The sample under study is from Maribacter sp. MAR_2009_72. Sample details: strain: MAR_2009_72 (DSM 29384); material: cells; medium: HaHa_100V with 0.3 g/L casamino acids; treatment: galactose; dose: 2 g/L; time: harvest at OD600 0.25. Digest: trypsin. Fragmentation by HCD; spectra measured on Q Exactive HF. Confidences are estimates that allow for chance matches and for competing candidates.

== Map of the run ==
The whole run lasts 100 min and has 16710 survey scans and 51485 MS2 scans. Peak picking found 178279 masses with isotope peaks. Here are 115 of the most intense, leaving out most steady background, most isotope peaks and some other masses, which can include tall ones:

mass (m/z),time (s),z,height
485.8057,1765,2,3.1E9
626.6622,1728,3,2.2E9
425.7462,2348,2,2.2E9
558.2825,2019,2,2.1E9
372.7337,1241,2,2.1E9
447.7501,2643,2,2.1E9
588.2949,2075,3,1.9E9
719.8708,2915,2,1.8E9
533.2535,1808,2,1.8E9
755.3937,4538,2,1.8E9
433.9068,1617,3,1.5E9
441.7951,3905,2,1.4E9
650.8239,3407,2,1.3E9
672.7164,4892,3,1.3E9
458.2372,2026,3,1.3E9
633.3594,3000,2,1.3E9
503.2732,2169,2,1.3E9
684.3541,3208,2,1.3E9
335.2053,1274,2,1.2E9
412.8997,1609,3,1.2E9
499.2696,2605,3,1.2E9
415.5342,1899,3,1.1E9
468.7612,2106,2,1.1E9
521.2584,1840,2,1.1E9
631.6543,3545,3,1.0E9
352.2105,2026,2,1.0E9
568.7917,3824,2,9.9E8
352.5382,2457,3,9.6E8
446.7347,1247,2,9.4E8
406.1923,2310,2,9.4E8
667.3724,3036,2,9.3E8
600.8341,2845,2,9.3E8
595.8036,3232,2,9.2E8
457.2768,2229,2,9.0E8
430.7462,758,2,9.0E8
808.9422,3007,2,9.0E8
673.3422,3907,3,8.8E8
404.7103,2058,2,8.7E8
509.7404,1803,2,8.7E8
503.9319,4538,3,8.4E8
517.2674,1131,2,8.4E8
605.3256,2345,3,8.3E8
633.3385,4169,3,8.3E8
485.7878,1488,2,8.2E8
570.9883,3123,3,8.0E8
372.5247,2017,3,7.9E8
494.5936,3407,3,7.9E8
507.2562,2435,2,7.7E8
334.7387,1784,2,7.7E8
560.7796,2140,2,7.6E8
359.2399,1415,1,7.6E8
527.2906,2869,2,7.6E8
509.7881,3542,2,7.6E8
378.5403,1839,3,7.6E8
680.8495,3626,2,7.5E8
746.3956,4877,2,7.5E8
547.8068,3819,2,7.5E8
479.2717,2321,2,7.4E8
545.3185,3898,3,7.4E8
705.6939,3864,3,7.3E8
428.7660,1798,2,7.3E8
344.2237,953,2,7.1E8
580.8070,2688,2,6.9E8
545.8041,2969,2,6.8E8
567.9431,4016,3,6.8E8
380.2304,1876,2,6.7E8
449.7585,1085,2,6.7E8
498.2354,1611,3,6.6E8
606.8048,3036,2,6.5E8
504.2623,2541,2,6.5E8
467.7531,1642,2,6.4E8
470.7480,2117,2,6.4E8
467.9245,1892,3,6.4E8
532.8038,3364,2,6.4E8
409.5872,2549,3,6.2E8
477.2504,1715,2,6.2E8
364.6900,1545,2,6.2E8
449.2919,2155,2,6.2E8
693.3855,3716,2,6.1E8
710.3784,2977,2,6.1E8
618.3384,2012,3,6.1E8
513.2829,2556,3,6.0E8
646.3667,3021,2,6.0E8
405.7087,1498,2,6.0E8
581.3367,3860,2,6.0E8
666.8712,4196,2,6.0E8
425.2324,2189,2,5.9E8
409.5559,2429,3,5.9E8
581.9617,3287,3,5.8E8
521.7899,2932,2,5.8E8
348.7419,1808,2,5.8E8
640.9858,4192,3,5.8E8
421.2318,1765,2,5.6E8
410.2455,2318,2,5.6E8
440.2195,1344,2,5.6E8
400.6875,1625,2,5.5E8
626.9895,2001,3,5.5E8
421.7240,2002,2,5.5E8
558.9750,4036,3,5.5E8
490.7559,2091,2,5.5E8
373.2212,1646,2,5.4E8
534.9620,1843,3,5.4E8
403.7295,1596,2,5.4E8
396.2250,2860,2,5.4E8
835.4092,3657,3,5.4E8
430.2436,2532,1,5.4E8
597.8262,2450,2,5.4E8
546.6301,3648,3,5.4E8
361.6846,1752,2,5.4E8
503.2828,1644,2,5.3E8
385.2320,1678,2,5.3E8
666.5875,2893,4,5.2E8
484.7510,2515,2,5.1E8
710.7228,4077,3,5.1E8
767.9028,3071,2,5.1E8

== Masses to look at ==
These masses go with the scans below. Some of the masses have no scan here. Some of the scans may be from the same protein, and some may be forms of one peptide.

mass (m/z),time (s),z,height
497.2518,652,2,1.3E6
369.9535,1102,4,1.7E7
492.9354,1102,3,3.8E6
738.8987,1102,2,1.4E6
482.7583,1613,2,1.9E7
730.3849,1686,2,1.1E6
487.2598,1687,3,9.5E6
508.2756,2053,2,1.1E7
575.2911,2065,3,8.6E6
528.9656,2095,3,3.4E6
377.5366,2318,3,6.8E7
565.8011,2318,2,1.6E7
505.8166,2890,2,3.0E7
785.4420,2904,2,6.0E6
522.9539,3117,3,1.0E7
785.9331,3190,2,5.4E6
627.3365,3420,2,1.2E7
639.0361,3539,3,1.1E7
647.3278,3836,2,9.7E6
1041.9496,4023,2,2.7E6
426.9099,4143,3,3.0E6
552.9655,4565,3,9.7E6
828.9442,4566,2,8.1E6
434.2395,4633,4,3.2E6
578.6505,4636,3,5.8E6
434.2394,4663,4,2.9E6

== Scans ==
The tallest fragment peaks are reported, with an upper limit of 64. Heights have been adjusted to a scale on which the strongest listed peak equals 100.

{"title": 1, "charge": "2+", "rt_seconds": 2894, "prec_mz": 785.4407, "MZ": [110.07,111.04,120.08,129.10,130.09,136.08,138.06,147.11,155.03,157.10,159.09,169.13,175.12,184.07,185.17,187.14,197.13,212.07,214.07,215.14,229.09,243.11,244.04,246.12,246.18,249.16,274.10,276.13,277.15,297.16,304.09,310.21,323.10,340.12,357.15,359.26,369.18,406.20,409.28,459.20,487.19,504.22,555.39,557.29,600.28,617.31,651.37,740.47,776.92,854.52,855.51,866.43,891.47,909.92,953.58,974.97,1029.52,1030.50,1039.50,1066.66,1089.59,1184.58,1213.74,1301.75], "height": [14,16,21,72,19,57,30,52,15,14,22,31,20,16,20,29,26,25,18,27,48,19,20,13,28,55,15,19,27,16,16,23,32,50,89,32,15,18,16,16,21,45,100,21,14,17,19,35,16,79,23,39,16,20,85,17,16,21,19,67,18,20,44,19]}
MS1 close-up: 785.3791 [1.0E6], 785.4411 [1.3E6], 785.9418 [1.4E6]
Ions assigned: 147.11 y1 +K, 246.18 y2 +V, 359.26 y3 +L, 555.39 y5 +PV, 740.47 y7 +GQ, 854.52 y8 +N, 953.58 y9 +V, 1066.66 y10 +L, 1213.74 y11 +F, 229.09 b2 +NN, 357.15 b3 +Q, 504.22 b4 +F, 617.31 b5 +L, 129.10 y1-H2O, 130.09 y1-NH3, 212.07 b2-NH3, 340.12 b3-NH3, 487.19 b4-NH3, 600.28 b5-NH3, 776.92 prec-NH3++, 169.13 internal PV-CO, 197.13 internal PV, 243.11 internal NQ, 276.13 internal QF, 310.21 internal PVL, 409.28 internal PVLV, 120.08 imm F
Interpretation: NNQFLVNGQPVLVK
ID confidence: very strong, 99%
Next best: nothing close

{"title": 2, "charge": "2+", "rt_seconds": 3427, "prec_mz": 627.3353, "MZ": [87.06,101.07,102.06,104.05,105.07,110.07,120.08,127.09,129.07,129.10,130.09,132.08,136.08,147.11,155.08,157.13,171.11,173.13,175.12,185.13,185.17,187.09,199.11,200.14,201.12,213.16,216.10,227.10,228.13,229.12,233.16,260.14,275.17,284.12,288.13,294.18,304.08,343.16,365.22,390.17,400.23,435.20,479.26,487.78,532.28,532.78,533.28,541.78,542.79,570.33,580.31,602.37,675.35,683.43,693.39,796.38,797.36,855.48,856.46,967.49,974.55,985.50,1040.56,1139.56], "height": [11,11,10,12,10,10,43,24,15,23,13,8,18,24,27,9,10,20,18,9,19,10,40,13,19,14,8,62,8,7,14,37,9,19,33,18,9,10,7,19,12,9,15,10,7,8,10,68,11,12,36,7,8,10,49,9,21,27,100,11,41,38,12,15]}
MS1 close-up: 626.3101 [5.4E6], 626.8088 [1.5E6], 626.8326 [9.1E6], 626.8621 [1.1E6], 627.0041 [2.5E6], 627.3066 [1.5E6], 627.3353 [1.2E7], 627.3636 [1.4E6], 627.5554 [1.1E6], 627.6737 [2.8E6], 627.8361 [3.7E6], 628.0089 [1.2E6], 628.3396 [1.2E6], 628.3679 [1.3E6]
Ions assigned: 147.11 y1 +K, 294.18 y2 +F, 365.22 y3 +A, 479.26 y4 +N, 580.31 y5 +T, 693.39 y6 +L, 856.46 y7 +Y, 985.50 y8 +E, 541.78 y9++ +P, 171.11 b2 +LG, 129.10 y1-H2O, 130.09 y1-NH3, 967.49 y8-H2O, 532.78 y9-H2O++, 284.12 internal GPE, 390.17 internal PEY, 87.06 imm N, 102.06 imm E, 120.08 imm F, 136.08 imm Y, 533.28 y9-H2O++ isotope
Interpretation: LGPEYLTNAFK isolated at M+1
ID confidence: very strong, 99%
Next best: nothing close

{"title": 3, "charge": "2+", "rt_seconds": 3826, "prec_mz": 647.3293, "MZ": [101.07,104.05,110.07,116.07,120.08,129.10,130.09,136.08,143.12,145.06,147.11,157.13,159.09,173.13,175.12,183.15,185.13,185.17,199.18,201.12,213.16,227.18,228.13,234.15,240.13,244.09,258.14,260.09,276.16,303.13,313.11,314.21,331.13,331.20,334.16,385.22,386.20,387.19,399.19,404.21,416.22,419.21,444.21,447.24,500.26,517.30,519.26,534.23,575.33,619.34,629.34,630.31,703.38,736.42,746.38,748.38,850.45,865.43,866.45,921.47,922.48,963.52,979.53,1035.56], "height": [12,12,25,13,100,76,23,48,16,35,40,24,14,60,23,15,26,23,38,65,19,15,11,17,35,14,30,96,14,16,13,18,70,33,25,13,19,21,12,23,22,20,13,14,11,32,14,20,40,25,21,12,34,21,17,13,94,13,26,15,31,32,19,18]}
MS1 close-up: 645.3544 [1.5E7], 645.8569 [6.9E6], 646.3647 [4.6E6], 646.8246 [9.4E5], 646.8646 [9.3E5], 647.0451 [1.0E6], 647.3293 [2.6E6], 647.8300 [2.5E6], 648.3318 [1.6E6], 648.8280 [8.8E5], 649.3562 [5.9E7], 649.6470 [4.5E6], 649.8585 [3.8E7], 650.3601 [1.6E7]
Ions assigned: 147.11 y1 +K, 276.16 y2 +E, 404.21 y3 +Q, 517.30 y4 +L, 703.38 y5 +W, 850.45 y6 +F, 963.52 y7 +I, 145.06 b2 +SG, 260.09 b3 +D, 331.13 b4 +A, 444.21 b5 +I, 129.10 y1-H2O, 130.09 y1-NH3, 258.14 y2-H2O, 386.20 y3-H2O, 387.19 y3-NH3, 313.11 b4-H2O, 303.13 a4, 416.22 a5, 157.13 internal AI-CO, 185.13 internal AI, 244.09 internal GDA, 334.16 internal FW, 447.24 internal IFW, 101.07 imm Q, 120.08 imm F, 159.09 imm W
Interpretation: SGDAIFWLQEK
ID confidence: very strong, 99%
Next best: nothing close

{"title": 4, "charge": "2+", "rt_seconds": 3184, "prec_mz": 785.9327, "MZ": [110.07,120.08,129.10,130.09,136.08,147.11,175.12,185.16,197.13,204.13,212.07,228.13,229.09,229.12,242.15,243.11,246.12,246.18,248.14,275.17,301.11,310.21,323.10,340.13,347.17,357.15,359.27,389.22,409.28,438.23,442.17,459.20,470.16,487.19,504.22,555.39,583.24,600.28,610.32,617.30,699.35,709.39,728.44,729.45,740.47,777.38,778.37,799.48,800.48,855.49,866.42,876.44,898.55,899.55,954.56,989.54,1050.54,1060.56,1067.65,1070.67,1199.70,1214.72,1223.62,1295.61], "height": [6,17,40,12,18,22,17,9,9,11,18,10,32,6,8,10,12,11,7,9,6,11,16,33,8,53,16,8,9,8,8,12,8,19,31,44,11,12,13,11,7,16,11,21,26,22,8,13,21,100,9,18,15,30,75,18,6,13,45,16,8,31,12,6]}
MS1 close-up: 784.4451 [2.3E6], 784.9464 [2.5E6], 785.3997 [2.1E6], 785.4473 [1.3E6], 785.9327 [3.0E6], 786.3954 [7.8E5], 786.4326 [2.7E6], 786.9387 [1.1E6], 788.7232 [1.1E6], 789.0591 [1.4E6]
Relative to scan 1, the neutral mass is about 0.98 Da heavier. The peaks in common include scan 1's b3, b4, b5, y1, y2, y3, y5 and y7. Shifted by that mass: that scan's y8 to 855.49, y9 to 954.56, y10 to 1067.65, y11 to 1214.72.
Ions assigned: 147.11 y1 +K, 246.18 y2 +V, 359.27 y3 +L, 555.39 y5 +PV, 740.47 y7 +GQ, 855.49 y8 +N[Deamidated], 954.56 y9 +V, 1067.65 y10 +L, 1214.72 y11 +F, 229.09 b2 +NN, 357.15 b3 +Q, 504.22 b4 +F, 617.30 b5 +L, 129.10 y1-H2O, 130.09 y1-NH3, 212.07 b2-NH3, 340.13 b3-NH3, 487.19 b4-NH3, 600.28 b5-NH3, 699.35 b6-NH3, 197.13 internal PV, 243.11 internal NQ, 301.11 internal N[Deamidated]GQ, 310.21 internal PVL, 389.22 internal QFL, 409.28 internal PVLV, 120.08 imm F
Interpretation: NNQFLVN[Deamidated]GQPVLVK
ID confidence: very strong, 99%
Next best: nothing close

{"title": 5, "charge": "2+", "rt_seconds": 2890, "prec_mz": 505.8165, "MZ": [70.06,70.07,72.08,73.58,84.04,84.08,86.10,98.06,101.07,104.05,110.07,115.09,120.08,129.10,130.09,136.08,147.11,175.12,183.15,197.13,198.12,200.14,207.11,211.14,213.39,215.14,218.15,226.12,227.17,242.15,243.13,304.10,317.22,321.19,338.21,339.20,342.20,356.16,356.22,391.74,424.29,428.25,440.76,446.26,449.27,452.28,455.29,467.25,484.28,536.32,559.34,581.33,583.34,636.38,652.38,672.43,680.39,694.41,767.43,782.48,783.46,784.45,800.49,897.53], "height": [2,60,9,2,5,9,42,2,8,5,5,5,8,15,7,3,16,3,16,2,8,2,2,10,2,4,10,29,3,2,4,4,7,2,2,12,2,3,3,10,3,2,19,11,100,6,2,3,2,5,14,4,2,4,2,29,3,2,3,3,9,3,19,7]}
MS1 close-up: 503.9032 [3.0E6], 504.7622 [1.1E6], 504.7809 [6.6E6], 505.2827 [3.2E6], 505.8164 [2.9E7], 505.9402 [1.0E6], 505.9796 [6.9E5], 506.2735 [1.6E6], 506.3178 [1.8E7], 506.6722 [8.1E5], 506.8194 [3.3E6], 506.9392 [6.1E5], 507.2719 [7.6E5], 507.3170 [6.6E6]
Ions assigned: 147.11 y1 +K, 218.15 y2 +A, 317.22 y3 +V, 446.26 y4 +E, 559.34 y5 +I, 672.43 y6 +L, 800.49 y7 +Q, 897.53 y8 +P, 449.27 y8++, 211.14 b2 +LP, 339.20 b3 +Q, 452.28 b4 +L, 694.41 b6 +IE, 129.10 y1-H2O, 130.09 y1-NH3, 200.14 y2-H2O, 428.25 y4-H2O, 782.48 y7-H2O, 783.46 y7-NH3, 391.74 y7-H2O++, 440.76 y8-NH3++, 321.19 b3-H2O, 183.15 a2, 424.29 a4, 198.12 internal PQ-CO, 215.14 internal IE-CO, 226.12 internal PQ, 227.17 internal LI, 242.15 internal QL, 243.13 internal IE, 338.21 internal LIE-H2O, 342.20 internal IEV, 356.22 internal LIE, 455.29 internal LIEV, 484.28 internal QLIE, 581.33 internal PQLIE, 680.39 internal PQLIEV, 70.07 imm P, 72.08 imm V, 84.04 imm E-H2O, 84.08 imm K-NH3, 86.10 imm L/I, 101.07 imm Q
Interpretation: LPQLIEVAK
ID confidence: very strong, 99%
Next best: nothing close

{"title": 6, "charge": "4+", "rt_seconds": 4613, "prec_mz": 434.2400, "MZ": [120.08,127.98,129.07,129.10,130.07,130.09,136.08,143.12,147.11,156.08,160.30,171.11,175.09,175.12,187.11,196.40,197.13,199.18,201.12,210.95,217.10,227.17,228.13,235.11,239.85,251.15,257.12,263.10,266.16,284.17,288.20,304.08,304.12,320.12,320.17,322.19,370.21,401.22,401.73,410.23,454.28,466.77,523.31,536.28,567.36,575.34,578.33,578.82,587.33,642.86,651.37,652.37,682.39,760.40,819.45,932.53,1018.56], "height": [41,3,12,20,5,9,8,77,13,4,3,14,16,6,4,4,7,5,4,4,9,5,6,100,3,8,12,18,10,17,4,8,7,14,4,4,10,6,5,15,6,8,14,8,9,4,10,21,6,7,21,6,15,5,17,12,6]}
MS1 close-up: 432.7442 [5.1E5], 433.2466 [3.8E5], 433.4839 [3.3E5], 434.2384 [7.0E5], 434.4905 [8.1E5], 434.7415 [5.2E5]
Ions assigned: 147.11 y1 +K, 284.17 y2 +H, 454.28 y4 +GI, 567.36 y5 +L, 682.39 y6 +D, 228.13 y6+++, 819.45 y7 +H, 410.23 y7++, 932.53 y8 +L, 466.77 y8++, 523.31 y9++ +I, 587.33 y10++ +Q, 651.37 y12++ +GA, 263.10 b2 +DF, 320.12 b3 +G, 129.10 y1-H2O, 130.09 y1-NH3, 266.16 y2-H2O, 401.22 y7-H2O++, 578.33 y10-H2O++, 578.82 y10-NH3++, 642.86 y12-NH3++, 235.11 a2, 129.07 internal GA, 143.12 internal GI-CO, 171.11 internal GI, 199.18 internal IL-CO, 227.17 internal IL, 251.15 internal LH, 257.12 internal GAQ, 370.21 internal IGAQ, 120.08 imm F
Interpretation: DFGIGAQILHDLGIHK
ID confidence: very strong, 99%
Next best: nothing close

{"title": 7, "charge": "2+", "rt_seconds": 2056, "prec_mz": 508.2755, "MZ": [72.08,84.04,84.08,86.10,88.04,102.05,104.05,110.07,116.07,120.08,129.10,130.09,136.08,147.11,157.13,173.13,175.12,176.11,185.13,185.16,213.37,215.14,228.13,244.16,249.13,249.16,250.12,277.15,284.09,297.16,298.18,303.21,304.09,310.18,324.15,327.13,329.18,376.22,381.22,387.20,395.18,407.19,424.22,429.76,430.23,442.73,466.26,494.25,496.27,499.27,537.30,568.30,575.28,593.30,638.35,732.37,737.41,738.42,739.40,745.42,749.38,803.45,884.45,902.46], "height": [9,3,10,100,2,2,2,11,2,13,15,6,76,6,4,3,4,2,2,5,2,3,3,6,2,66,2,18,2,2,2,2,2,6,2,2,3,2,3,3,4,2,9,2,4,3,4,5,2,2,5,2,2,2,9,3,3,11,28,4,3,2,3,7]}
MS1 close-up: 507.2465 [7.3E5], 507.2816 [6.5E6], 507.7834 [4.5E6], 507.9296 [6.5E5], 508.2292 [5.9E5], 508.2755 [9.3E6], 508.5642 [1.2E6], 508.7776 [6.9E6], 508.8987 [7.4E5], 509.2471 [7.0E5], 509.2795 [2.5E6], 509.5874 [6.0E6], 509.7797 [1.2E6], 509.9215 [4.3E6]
Ions assigned: 147.11 y1 +K, 310.18 y2 +Y, 424.22 y3 +N, 537.30 y4 +L, 638.35 y5 +T, 739.40 y6 +T, 902.46 y7 +Y, 277.15 b2 +IY, 129.10 y1-H2O, 130.09 y1-NH3, 407.19 y3-NH3, 884.45 y7-H2O, 442.73 y7-H2O++, 249.16 a2, 499.27 prec-H2O++, 215.14 internal TL, 228.13 internal LN, 329.18 internal TLN, 430.23 internal TTLN, 84.08 imm K-NH3, 86.10 imm L/I, 136.08 imm Y
Interpretation: IYTTLNYK
ID confidence: very strong, 99%
Next best: nothing close

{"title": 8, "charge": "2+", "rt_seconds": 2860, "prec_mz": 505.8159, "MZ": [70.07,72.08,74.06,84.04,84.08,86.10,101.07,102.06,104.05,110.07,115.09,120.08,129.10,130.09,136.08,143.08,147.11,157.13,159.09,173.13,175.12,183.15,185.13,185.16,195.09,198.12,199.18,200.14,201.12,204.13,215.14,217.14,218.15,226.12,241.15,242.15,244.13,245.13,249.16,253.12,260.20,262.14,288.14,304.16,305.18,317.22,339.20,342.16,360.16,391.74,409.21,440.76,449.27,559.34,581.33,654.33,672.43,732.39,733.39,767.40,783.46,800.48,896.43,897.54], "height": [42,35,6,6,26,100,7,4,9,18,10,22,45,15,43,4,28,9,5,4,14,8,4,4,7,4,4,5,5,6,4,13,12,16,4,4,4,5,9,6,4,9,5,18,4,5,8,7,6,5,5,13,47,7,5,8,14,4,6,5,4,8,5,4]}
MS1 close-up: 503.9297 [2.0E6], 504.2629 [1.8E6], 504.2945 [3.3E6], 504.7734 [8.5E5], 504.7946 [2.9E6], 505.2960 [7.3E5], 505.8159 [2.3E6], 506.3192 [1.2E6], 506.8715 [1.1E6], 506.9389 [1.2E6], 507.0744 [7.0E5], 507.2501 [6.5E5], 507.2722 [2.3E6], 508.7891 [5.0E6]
Same precursor as scan 5. The peaks in common include scan 5's y1, y2, y3, y5, y6, y7, y8 and y8++.
Ions assigned: 147.11 y1 +K, 218.15 y2 +A, 317.22 y3 +V, 559.34 y5 +IE, 672.43 y6 +L, 800.48 y7 +Q, 897.54 y8 +P, 449.27 y8++, 339.20 b3 +LPQ, 129.10 y1-H2O, 130.09 y1-NH3, 200.14 y2-H2O, 201.12 y2-NH3, 783.46 y7-NH3, 391.74 y7-H2O++, 440.76 y8-NH3++, 183.15 a2, 198.12 internal PQ-CO, 226.12 internal PQ, 242.15 internal QL, 581.33 internal PQLIE, 70.07 imm P, 72.08 imm V, 84.04 imm E-H2O, 84.08 imm K-NH3, 86.10 imm L/I, 101.07 imm Q, 102.06 imm E
Interpretation: LPQLIEVAK
ID confidence: very strong, 99%
Next best: nothing close

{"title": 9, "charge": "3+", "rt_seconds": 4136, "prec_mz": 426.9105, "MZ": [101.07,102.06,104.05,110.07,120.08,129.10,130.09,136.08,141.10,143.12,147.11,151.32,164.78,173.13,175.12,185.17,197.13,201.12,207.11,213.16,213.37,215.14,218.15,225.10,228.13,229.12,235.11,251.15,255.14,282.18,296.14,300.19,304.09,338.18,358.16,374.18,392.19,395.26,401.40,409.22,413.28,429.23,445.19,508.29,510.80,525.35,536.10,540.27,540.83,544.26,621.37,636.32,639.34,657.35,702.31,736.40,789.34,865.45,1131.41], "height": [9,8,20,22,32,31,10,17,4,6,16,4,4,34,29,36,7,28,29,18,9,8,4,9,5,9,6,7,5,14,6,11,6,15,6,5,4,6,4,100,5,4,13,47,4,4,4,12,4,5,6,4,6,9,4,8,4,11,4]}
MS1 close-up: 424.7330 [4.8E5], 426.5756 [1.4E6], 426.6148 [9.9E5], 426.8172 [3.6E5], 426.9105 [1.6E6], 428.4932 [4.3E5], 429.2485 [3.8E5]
Ions assigned: 175.12 y1 +R, 338.18 y2 +Y, 409.22 y3 +A, 508.29 y4 +V, 621.37 y5 +L, 736.40 y6 +D, 865.45 y7 +E, 213.16 b2 +IV, 300.19 b3 +S, 413.28 b4 +I, 657.35 b6 +ED, 392.19 y3-NH3, 282.18 b3-H2O, 395.26 b4-H2O, 639.34 b6-H2O, 185.17 a2, 173.13 internal SI-CO, 201.12 internal SI, 207.11 internal AY-CO, 229.12 internal DL, 235.11 internal AY, 358.16 internal IED, 429.23 internal VSIE, 445.19 internal SIED, 102.06 imm E, 136.08 imm Y
Interpretation: IVSIEDLVAYR isolated at M+1
ID confidence: very strong, 99%
Next best: nothing close

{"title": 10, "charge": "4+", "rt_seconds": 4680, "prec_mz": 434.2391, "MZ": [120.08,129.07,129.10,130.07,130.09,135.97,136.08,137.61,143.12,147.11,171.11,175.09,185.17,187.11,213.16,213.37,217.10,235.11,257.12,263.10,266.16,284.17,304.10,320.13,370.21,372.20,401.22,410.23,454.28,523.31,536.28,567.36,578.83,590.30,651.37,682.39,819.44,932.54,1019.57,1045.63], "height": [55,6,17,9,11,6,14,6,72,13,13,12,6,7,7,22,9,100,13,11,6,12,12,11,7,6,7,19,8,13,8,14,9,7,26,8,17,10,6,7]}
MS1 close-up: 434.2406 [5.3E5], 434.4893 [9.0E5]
The same precursor as scan 6. Recurring here: scan 6's y4, y5, y6, y7, y7++, y8, y9++ and y12++.
Ions assigned: 147.11 y1 +K, 284.17 y2 +H, 454.28 y4 +GI, 567.36 y5 +L, 682.39 y6 +D, 819.44 y7 +H, 410.23 y7++, 932.54 y8 +L, 1045.63 y9 +I, 523.31 y9++, 651.37 y12++ +GAQ, 263.10 b2 +DF, 320.13 b3 +G, 129.10 y1-H2O, 130.09 y1-NH3, 266.16 y2-H2O, 401.22 y7-H2O++, 578.83 y10-NH3++, 235.11 a2, 129.07 internal GA, 143.12 internal GI-CO, 171.11 internal GI, 257.12 internal GAQ, 370.21 internal IGAQ, 120.08 imm F
Interpretation: DFGIGAQILHDLGIHK
ID confidence: very strong, 99%
Next best: nothing close

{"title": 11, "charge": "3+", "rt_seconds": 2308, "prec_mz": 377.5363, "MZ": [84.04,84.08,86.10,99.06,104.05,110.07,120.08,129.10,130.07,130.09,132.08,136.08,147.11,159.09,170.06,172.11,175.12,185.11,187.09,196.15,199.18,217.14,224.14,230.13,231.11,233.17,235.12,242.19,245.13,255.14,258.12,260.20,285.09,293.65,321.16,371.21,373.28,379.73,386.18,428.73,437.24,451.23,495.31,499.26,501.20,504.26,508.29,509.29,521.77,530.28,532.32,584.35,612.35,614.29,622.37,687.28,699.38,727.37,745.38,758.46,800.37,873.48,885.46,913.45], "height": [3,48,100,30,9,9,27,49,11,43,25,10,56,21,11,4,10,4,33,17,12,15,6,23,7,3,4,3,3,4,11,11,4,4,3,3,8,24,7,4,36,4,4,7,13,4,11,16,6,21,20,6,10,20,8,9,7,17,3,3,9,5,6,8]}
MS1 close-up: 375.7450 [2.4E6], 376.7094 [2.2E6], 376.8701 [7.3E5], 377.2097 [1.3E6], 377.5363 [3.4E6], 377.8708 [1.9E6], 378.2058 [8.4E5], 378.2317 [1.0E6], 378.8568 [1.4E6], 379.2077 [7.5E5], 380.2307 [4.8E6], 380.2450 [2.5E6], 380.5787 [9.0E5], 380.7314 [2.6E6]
Ions assigned: 147.11 y1 +K, 260.20 y2 +L, 373.28 y3 +L, 758.46 y6 +NRD, 379.73 y6++, 873.48 y7 +D, 437.24 y7++, 530.28 y8++ +W, 258.12 b2 +AW, 129.10 y1-H2O, 130.09 y1-NH3, 242.19 y2-H2O, 428.73 y7-NH3++, 521.77 y8-NH3++, 230.13 a2, 386.18 internal DNR, 499.26 internal NRDL, 501.20 internal DNRD, 84.08 imm K-NH3, 86.10 imm L/I, 159.09 imm W
Interpretation: AWDNRDLLK
ID confidence: very strong, 99%
Next best: nothing close

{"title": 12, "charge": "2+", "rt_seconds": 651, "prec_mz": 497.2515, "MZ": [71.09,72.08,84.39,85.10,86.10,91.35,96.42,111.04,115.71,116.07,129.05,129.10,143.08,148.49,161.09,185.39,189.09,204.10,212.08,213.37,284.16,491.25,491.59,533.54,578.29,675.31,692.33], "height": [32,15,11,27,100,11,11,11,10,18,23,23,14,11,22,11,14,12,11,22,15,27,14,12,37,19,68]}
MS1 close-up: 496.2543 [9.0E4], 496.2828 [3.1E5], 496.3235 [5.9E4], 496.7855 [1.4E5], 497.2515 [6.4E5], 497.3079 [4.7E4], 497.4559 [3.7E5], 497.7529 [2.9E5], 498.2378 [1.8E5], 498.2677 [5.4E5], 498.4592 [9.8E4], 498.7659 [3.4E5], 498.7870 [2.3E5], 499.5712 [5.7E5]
Ions assigned: 491.25 y5, 578.29 y6 +S, 692.33 y7 +N, 189.09 b2 +ST, 675.31 y7-NH3, 284.16 b3-H2O, 161.09 a2, 86.10 imm L/I
Interpretation: STINSGTASR
ID confidence: strong, 90%
Next best: nothing close

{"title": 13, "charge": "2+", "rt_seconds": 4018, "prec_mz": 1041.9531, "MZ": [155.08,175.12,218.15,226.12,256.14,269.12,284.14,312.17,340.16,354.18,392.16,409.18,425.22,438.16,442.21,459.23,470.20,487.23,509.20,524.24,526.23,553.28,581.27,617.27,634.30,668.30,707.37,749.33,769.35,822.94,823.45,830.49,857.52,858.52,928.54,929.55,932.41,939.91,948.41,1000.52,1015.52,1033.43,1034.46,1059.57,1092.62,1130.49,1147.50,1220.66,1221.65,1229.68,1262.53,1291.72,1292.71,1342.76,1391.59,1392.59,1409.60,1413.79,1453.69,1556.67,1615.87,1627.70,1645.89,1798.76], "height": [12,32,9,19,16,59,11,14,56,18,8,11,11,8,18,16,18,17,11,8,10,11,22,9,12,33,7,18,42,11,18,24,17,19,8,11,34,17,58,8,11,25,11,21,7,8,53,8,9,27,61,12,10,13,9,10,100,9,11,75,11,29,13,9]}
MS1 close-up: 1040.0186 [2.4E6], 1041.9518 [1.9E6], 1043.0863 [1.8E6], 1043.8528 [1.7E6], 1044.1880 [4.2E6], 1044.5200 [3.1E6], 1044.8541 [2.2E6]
Ions assigned: 175.12 y1 +R, 524.24 y4 +SFD, 581.27 y5 +G, 668.30 y6 +S, 769.35 y7 +T, 932.41 y8 +Y, 1147.50 y10 +NT, 1262.53 y11 +D, 1409.60 y12 +F, 1556.67 y13 +F, 1627.70 y14 +A, 1798.76 y16 +GN, 948.41 y17++ +P, 526.23 b6, 1391.59 y12-H2O, 939.91 y17-NH3++, 438.16 b5-NH3, 509.20 b6-NH3, 155.08 internal PG, 226.12 internal APG, 269.12 internal PGN, 340.16 internal APGN, 487.23 internal PGNAF, 634.30 internal PGNAFF, 1392.59 y12-H2O isotope
Interpretation: DAPGNAFFDNTYTSGSFDR isolated at M+1
ID confidence: very strong, 99%
Next best: nothing close

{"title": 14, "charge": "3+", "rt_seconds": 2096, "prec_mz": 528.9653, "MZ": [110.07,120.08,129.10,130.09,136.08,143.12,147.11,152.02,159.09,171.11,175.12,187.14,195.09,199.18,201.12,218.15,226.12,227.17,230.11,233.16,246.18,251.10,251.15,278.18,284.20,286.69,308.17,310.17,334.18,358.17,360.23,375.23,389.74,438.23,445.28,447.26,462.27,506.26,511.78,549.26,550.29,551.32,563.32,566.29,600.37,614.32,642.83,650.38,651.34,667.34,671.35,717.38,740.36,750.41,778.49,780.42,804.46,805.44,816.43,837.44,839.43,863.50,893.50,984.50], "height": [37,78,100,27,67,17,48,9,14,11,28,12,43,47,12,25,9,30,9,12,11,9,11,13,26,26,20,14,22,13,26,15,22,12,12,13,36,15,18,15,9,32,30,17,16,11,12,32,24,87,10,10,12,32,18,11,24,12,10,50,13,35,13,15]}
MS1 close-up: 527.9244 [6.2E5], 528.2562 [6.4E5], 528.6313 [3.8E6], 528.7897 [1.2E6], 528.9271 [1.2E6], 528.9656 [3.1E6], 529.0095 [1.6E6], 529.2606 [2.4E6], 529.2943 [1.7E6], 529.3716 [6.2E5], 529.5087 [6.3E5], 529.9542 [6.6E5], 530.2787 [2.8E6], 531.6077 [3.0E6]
Ions assigned: 147.11 y1 +K, 310.17 y2 +Y, 438.23 y3 +Q, 566.29 y4 +Q, 667.34 y5 +T, 334.18 y5++, 780.42 y6 +I, 837.44 y7 +G, 984.50 y8 +F, 129.10 b2++ +KK, 600.37 b5 +ETI, 804.46 b7 +FG, 130.09 y1-NH3, 549.26 y4-NH3, 358.17 internal TQQ, 120.08 imm F, 136.08 imm Y
Interpretation: KKETIFGITQQYK isolated at M+1
ID confidence: very strong, 99%
Next best: nothing close

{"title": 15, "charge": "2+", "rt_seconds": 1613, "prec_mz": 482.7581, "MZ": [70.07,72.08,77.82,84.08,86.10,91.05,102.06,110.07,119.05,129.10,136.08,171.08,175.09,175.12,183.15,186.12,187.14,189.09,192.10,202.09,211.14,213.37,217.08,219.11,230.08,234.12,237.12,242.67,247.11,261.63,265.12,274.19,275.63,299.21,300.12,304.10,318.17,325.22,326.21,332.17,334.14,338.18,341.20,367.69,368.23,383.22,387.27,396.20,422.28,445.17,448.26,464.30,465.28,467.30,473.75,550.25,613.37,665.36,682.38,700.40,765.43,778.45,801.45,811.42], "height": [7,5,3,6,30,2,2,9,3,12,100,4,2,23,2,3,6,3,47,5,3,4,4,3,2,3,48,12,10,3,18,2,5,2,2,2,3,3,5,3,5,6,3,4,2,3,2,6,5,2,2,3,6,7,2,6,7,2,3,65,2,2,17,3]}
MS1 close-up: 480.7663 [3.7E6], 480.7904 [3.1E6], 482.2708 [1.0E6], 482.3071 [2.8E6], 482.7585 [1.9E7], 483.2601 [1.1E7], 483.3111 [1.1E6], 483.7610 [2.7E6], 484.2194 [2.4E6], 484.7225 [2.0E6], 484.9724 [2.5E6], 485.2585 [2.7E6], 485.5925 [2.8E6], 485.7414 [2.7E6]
Ions assigned: 175.12 y1 +R, 274.19 y2 +V, 387.27 y3 +L, 242.67 y4++ +P, 613.37 y5 +E, 700.40 y6 +S, 801.45 y7 +T, 265.12 b2 +YT, 467.30 y4-NH3, 682.38 y6-H2O, 247.11 b2-H2O, 334.14 b3-H2O, 237.12 a2, 473.75 prec-H2O++, 171.08 internal TS-H2O, 183.15 internal PL-CO, 189.09 internal TS, 211.14 internal PL, 217.08 internal SE, 70.07 imm P, 72.08 imm V, 86.10 imm L/I, 102.06 imm E, 136.08 imm Y
Interpretation: YTSEPLVR
ID confidence: very strong, 99%
Next best: nothing close

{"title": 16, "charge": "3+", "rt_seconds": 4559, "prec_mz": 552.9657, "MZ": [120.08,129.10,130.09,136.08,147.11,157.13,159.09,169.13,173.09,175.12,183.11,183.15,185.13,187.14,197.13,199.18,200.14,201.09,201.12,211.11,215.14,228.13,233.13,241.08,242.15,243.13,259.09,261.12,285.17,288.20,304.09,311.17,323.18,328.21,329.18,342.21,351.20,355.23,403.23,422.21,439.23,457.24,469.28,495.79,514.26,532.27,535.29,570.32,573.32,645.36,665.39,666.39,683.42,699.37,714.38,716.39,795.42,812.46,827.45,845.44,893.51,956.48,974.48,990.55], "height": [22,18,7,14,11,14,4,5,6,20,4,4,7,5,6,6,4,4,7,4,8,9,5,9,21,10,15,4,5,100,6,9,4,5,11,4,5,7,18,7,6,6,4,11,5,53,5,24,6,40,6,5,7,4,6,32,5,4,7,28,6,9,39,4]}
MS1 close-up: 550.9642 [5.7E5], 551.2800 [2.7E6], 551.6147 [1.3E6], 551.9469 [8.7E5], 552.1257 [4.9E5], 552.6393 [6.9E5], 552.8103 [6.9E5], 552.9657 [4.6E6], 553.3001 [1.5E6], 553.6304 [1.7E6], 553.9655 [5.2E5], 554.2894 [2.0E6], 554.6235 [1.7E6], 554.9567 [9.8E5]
Ions assigned: 175.12 y1 +R, 288.20 y2 +I, 403.23 y3 +D, 532.27 y4 +E, 645.36 y5 +I, 323.18 y5++, 716.39 y6 +A, 845.44 y7 +E, 974.48 y8 +E, 242.15 b2 +IQ, 355.23 b3 +L, 469.28 b4 +N, 570.32 b5 +T, 812.46 b7 +IE, 514.26 y4-H2O, 699.37 y6-NH3, 956.48 y8-H2O, 665.39 b6-H2O, 666.39 b6-NH3, 795.42 b7-NH3, 157.13 internal AI-CO, 173.09 internal EA-CO, 185.13 internal AI, 187.14 internal TI-CO, 197.13 internal TI-H2O, 200.14 internal LN-CO, 201.09 internal EA, 215.14 internal TI, 228.13 internal LN, 241.08 internal EE-H2O, 243.13 internal IE, 259.09 internal EE, 311.17 internal LNT-H2O, 329.18 internal LNT, 457.24 internal QLNT
Interpretation: IQLNTIEEAIEDIR
ID confidence: very strong, 99%
Next best: nothing close

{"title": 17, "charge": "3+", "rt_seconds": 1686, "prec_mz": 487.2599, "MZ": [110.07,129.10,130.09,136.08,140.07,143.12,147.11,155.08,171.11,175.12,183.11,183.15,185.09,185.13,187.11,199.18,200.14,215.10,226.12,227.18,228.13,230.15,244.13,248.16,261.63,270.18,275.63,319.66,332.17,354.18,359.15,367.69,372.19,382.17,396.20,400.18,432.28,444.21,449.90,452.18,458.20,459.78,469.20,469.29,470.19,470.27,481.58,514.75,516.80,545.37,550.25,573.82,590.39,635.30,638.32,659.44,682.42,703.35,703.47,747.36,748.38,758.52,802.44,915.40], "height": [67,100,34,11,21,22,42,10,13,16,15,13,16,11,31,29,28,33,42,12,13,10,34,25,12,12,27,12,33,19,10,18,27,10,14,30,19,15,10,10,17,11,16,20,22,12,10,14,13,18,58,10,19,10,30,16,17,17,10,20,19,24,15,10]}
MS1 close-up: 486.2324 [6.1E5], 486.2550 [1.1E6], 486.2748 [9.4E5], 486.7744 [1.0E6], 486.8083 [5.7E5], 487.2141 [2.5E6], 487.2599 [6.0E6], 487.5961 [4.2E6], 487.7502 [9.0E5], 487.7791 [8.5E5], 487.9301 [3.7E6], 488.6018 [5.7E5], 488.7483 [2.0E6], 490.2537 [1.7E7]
Ions assigned: 147.11 y1 +K, 248.16 y2 +T, 432.28 y4 +AL, 545.37 y5 +L, 682.42 y6 +H, 459.78 y8++ +HV, 516.80 y9++ +N, 573.82 y10++ +N, 915.40 b8, 458.20 b8++, 514.75 b9++ +L, 129.10 y1-H2O, 130.09 y1-NH3, 230.15 y2-H2O, 185.09 a2, 481.58 prec-NH3+++, 110.07 imm H
Interpretation: [Gln->pyro-Glu]-QTTNNHVHLALTK
ID confidence: strong, 85%
Next best: [Gln->pyro-Glu]-QTTNNHVHIALTK, very weak, 15%
I/L variants: identical fragment masses.

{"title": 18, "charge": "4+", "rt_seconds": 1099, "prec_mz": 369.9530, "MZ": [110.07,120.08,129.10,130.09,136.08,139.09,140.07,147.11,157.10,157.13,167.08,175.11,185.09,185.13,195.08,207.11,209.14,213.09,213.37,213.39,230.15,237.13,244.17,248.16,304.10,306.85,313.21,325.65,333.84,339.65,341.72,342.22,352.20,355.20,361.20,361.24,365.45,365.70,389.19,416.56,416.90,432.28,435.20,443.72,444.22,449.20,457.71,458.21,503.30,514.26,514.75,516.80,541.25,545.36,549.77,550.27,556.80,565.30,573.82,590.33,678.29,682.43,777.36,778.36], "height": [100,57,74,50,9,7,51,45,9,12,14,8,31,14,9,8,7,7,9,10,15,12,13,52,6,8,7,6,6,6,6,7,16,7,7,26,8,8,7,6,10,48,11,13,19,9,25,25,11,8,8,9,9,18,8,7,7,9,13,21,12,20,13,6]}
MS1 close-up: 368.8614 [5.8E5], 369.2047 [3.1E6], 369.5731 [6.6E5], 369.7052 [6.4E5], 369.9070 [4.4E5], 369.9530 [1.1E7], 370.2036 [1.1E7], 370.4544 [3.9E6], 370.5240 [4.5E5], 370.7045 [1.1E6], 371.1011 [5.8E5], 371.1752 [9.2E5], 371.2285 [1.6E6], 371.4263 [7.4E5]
Compared with scan 17, the neutral mass is about 17.03 Da heavier. The peaks in common include scan 17's y1, y2, y4, y5, y6, y9++ and y10++.
Ions assigned: 147.11 y1 +K, 248.16 y2 +T, 361.24 y3 +L, 432.28 y4 +A, 545.36 y5 +L, 682.43 y6 +H, 341.72 y6++, 306.85 y8+++ +HV, 516.80 y9++ +N, 573.82 y10++ +N, 416.56 y11+++ +T, 129.10 y1-H2O, 130.09 y1-NH3, 230.15 y2-H2O, 565.30 y10-NH3++, 213.09 b2-NH3, 678.29 b6-H2O, 339.65 b6-H2O++, 777.36 b7-H2O, 778.36 b7-NH3, 389.19 b7-H2O++, 457.71 b8-H2O++, 458.21 b8-NH3++, 514.26 b9-H2O++, 514.75 b9-NH3++, 549.77 b10-H2O++, 550.27 b10-NH3++, 365.45 prec-H2O++++, 365.70 prec-NH3++++, 157.13 internal LA-CO, 185.13 internal LA, 209.14 internal HV-CO, 237.13 internal HV, 110.07 imm H
Interpretation: QTTNNHVHLALTK
ID confidence: strong, 85%
Next best: QTTNNHVHIALTK, very weak, 15%
I/L variants: identical fragment masses.

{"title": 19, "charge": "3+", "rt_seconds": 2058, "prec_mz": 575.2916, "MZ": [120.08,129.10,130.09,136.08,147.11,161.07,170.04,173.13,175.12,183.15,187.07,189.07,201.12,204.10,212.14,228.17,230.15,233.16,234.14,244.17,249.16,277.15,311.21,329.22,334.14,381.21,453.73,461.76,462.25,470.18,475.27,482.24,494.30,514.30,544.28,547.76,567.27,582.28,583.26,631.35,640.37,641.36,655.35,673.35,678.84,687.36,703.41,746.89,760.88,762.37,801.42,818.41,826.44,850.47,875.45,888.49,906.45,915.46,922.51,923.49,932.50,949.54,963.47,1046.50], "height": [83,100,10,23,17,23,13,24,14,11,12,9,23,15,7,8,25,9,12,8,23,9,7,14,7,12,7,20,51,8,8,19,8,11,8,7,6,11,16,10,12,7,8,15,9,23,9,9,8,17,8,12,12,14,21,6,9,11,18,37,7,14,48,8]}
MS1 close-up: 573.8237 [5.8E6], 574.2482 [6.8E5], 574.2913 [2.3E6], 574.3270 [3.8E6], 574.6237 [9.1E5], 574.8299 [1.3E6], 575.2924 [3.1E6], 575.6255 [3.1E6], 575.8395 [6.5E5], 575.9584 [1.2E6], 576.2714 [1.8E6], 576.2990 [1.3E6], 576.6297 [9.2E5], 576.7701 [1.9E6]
Ions assigned: 204.10 y2 +NA, 932.50 y8, 230.15 b2 +SK[Methyl], 329.22 b3 +V, 514.30 b5 +NA, 582.28 b10++, 687.36 b12++ +PI, 760.88 b13++ +F, 187.07 y2-NH3, 334.14 y3-NH3, 544.28 y5-NH3, 801.42 y7-NH3, 915.46 y8-NH3, 1046.50 y9-NH3, 212.14 b2-H2O, 311.21 b3-H2O, 678.84 b12-NH3++, 120.08 imm F
Interpretation: SK[Methyl]VNAM[Oxidation]MNTRPIFNA
ID confidence: weak, 60%
Next best: SK[Methyl]VNAMM[Oxidation]NTRPIFNA, very weak, 25%
Same sequence; the site is what is uncertain.

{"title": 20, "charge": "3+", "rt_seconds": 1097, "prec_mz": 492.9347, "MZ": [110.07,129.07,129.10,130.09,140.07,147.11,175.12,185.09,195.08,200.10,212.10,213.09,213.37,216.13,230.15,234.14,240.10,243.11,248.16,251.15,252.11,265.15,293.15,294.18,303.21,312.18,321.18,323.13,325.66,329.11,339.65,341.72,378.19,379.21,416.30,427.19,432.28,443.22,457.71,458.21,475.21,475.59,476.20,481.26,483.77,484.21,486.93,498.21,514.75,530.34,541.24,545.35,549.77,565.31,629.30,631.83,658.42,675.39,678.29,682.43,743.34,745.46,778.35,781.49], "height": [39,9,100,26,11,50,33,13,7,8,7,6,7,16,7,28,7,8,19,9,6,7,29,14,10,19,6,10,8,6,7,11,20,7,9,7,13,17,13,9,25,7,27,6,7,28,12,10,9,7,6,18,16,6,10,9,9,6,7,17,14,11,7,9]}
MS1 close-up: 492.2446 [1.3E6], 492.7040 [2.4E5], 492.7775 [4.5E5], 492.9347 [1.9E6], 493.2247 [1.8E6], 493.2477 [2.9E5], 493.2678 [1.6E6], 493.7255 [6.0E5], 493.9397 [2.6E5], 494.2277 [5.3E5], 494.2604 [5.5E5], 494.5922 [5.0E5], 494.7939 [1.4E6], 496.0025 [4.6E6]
The same neutral mass as scan 18, at another charge and at about the same time. Shared peaks include that scan's y1, y2, y4, y6 and y6++.
Ions assigned: 147.11 y1 +K, 248.16 y2 +T, 432.28 y4 +AL, 682.43 y6 +HL, 341.72 y6++, 781.49 y7 +V, 129.10 y1-H2O, 130.09 y1-NH3, 230.15 y2-H2O, 565.31 y10-NH3++, 212.10 b2-H2O, 213.09 b2-NH3, 427.19 b4-H2O, 541.24 b5-H2O, 678.29 b6-H2O, 339.65 b6-H2O++, 778.35 b7-NH3, 457.71 b8-H2O++, 458.21 b8-NH3++, 514.75 b9-NH3++, 549.77 b10-H2O++, 486.93 prec-H2O+++, 110.07 imm H
Interpretation: QTTNNHVHLALTK
ID confidence: moderate, 75%
Next best: QTTNNHVHIALTK, very weak, 15%
I/L variants: identical fragment masses.

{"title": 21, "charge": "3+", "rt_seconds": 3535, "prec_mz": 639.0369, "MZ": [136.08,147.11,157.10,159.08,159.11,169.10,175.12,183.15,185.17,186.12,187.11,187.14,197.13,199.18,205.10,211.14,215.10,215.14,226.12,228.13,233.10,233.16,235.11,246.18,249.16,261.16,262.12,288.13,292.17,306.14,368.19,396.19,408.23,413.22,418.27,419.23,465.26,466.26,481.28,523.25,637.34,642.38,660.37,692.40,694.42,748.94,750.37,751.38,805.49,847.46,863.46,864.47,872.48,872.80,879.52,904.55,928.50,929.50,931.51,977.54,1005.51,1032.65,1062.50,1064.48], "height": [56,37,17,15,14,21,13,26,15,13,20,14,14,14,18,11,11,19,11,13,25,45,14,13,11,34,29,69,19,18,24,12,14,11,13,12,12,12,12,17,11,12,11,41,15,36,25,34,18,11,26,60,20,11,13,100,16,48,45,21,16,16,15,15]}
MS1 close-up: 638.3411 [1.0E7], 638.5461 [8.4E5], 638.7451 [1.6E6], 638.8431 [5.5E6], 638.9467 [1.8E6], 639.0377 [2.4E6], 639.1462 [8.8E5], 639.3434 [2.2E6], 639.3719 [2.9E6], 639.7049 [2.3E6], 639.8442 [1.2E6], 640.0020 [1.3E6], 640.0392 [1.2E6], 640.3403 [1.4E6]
Ions assigned: 147.11 y1 +K, 246.18 y2 +V, 159.11 y3++ +A, 418.27 y4 +T, 694.42 y6 +YL, 904.55 y8 +PI, 1032.65 y9 +K, 692.40 y12++ +TSY, 748.94 y13++ +I, 805.49 y14++ +I, 159.08 b2 +GT, 306.14 b3 +F, 419.23 b4 +I, 288.13 b3-H2O, 136.08 imm Y
Interpretation: GTFIITSYKPIYLTAVK
ID confidence: very strong, 99%
Next best: nothing close

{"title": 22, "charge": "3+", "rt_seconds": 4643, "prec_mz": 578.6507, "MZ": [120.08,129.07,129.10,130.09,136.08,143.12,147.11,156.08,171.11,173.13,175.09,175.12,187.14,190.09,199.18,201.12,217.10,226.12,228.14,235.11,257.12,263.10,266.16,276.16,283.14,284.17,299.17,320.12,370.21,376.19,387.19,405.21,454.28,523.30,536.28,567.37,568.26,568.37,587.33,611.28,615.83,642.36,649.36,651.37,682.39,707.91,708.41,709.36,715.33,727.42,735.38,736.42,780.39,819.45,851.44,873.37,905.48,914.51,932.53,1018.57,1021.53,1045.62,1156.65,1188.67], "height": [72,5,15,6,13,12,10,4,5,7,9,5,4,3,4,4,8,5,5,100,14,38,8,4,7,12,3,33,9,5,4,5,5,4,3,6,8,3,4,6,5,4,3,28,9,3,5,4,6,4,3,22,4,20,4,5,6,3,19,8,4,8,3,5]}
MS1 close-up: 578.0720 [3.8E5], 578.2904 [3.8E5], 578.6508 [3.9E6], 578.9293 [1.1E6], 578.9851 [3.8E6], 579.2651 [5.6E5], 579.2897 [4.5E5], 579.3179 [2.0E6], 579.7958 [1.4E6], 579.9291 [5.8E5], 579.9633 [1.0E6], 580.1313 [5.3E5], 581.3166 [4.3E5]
The same neutral mass as scan 6, in a different charge state and at about the same time. Shared peaks include scan 6's b3, y1, y2, y4, y6, y7, y8 and y12++.
Ions assigned: 147.11 y1 +K, 284.17 y2 +H, 454.28 y4 +GI, 682.39 y6 +DL, 819.45 y7 +H, 932.53 y8 +L, 1045.62 y9 +I, 651.37 y12++ +GAQ, 707.91 y13++ +I, 736.42 y14++ +G, 263.10 b2 +DF, 320.12 b3 +G, 129.10 y1-H2O, 130.09 y1-NH3, 266.16 y2-H2O, 1156.65 y10-NH3, 642.36 y12-H2O++, 727.42 y14-H2O++, 235.11 a2, 129.07 internal GA, 143.12 internal GI-CO, 171.11 internal GI, 228.14 internal GIG, 257.12 internal GAQ, 299.17 internal GIGA, 370.21 internal IGAQ, 120.08 imm F, 708.41 y13++ isotope
Interpretation: DFGIGAQILHDLGIHK
ID confidence: very strong, 99%
Next best: nothing close

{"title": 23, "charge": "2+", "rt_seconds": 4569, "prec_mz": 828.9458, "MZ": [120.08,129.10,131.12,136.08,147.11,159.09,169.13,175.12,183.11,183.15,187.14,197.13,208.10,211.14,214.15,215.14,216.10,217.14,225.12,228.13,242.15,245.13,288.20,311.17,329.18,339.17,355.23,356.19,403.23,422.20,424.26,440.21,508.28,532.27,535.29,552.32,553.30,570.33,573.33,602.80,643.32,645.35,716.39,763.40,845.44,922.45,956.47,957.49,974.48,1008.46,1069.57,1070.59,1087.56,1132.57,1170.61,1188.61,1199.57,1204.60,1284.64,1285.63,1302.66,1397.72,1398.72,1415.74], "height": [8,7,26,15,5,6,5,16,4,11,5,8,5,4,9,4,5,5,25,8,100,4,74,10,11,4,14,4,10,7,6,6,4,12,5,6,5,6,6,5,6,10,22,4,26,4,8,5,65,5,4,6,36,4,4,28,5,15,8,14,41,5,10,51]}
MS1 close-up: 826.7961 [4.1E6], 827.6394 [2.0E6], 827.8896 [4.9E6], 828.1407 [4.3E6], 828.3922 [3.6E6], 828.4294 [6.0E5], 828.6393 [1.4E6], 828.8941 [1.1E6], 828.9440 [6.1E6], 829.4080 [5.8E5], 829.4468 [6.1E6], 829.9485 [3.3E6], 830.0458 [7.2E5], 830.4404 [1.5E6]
Same neutral mass as scan 16, at another charge and at about the same time. Recurring here: scan 16's y1, y2, y3, y4, y5, y6, y7 and y8.
Ions assigned: 175.12 y1 +R, 288.20 y2 +I, 403.23 y3 +D, 532.27 y4 +E, 645.35 y5 +I, 716.39 y6 +A, 845.44 y7 +E, 974.48 y8 +E, 1087.56 y9 +I, 1188.61 y10 +T, 1302.66 y11 +N, 1415.74 y12 +L, 242.15 b2 +IQ, 355.23 b3 +L, 570.33 b5 +NT, 956.47 y8-H2O, 1170.61 y10-H2O, 1284.64 y11-H2O, 1285.63 y11-NH3, 643.32 y11-NH3++, 1397.72 y12-H2O, 1398.72 y12-NH3, 763.40 y13-H2O++, 225.12 b2-NH3, 552.32 b5-H2O, 214.15 a2, 187.14 internal TI-CO, 197.13 internal TI-H2O, 215.14 internal TI, 216.10 internal NT, 228.13 internal LN, 311.17 internal LNT-H2O, 329.18 internal LNT, 356.19 internal QLN
Interpretation: IQLNTIEEAIEDIR
ID confidence: very strong, 99%
Next best: nothing close

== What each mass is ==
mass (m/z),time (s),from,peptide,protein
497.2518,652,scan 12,STINSGTASR,Transglycosylase domain-containing protein (A0ABU7IXD5)
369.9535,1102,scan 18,QTTNNHVHLALTK,ribB
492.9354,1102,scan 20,QTTNNHVHLALTK (I or L uncertain),ribB
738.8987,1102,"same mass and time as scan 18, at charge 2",QTTNNHVHLALTK,ribB
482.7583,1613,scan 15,YTSEPLVR,-
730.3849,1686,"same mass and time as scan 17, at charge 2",[Gln->pyro-Glu]-QTTNNHVHLALTK,ribB
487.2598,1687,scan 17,[Gln->pyro-Glu]-QTTNNHVHLALTK,ribB
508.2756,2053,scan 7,IYTTLNYK,Transglycosylase domain-containing protein (A0ABU7IXD5)
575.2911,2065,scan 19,SK[Methyl]VNAM[Oxidation]MNTRPIFNA (site uncertain),-
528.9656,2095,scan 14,KKETIFGITQQYK isolated at M+1,-
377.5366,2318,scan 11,AWDNRDLLK,-
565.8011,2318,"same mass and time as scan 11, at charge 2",AWDNRDLLK,-
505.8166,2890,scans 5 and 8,LPQLIEVAK,a variant or close relative of ribB
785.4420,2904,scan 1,NNQFLVNGQPVLVK,-
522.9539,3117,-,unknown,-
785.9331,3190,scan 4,NNQFLVN[Deamidated]GQPVLVK,-
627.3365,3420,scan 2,LGPEYLTNAFK isolated at M+1,-
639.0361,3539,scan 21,GTFIITSYKPIYLTAVK,-
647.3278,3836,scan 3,SGDAIFWLQEK,-
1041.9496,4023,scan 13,DAPGNAFFDNTYTSGSFDR isolated at M+1,-
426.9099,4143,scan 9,IVSIEDLVAYR isolated at M+1,ribB
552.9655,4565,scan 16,IQLNTIEEAIEDIR,a variant or close relative of ribB
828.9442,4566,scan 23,IQLNTIEEAIEDIR,a variant or close relative of ribB
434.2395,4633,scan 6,DFGIGAQILHDLGIHK,ribB
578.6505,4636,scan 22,DFGIGAQILHDLGIHK,ribB
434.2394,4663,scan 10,DFGIGAQILHDLGIHK,ribB

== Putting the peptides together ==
- Scans 5, 6, 8, 9, 10, 16, 17, 18, 20, 22 and 23: 5 peptides of 3,4-dihydroxy-2-butanone 4-phosphate synthase (ribB, A0A1H4QZE1, Maribacter dokdonensis) or of its close relatives.
- Scans 7 and 12: 2 peptides of Transglycosylase domain-containing protein (V1I91_15325, A0ABU7IXD5, Maribacter cobaltidurans). These scans cover residues 313-320 and 620-629 of its 755 residues.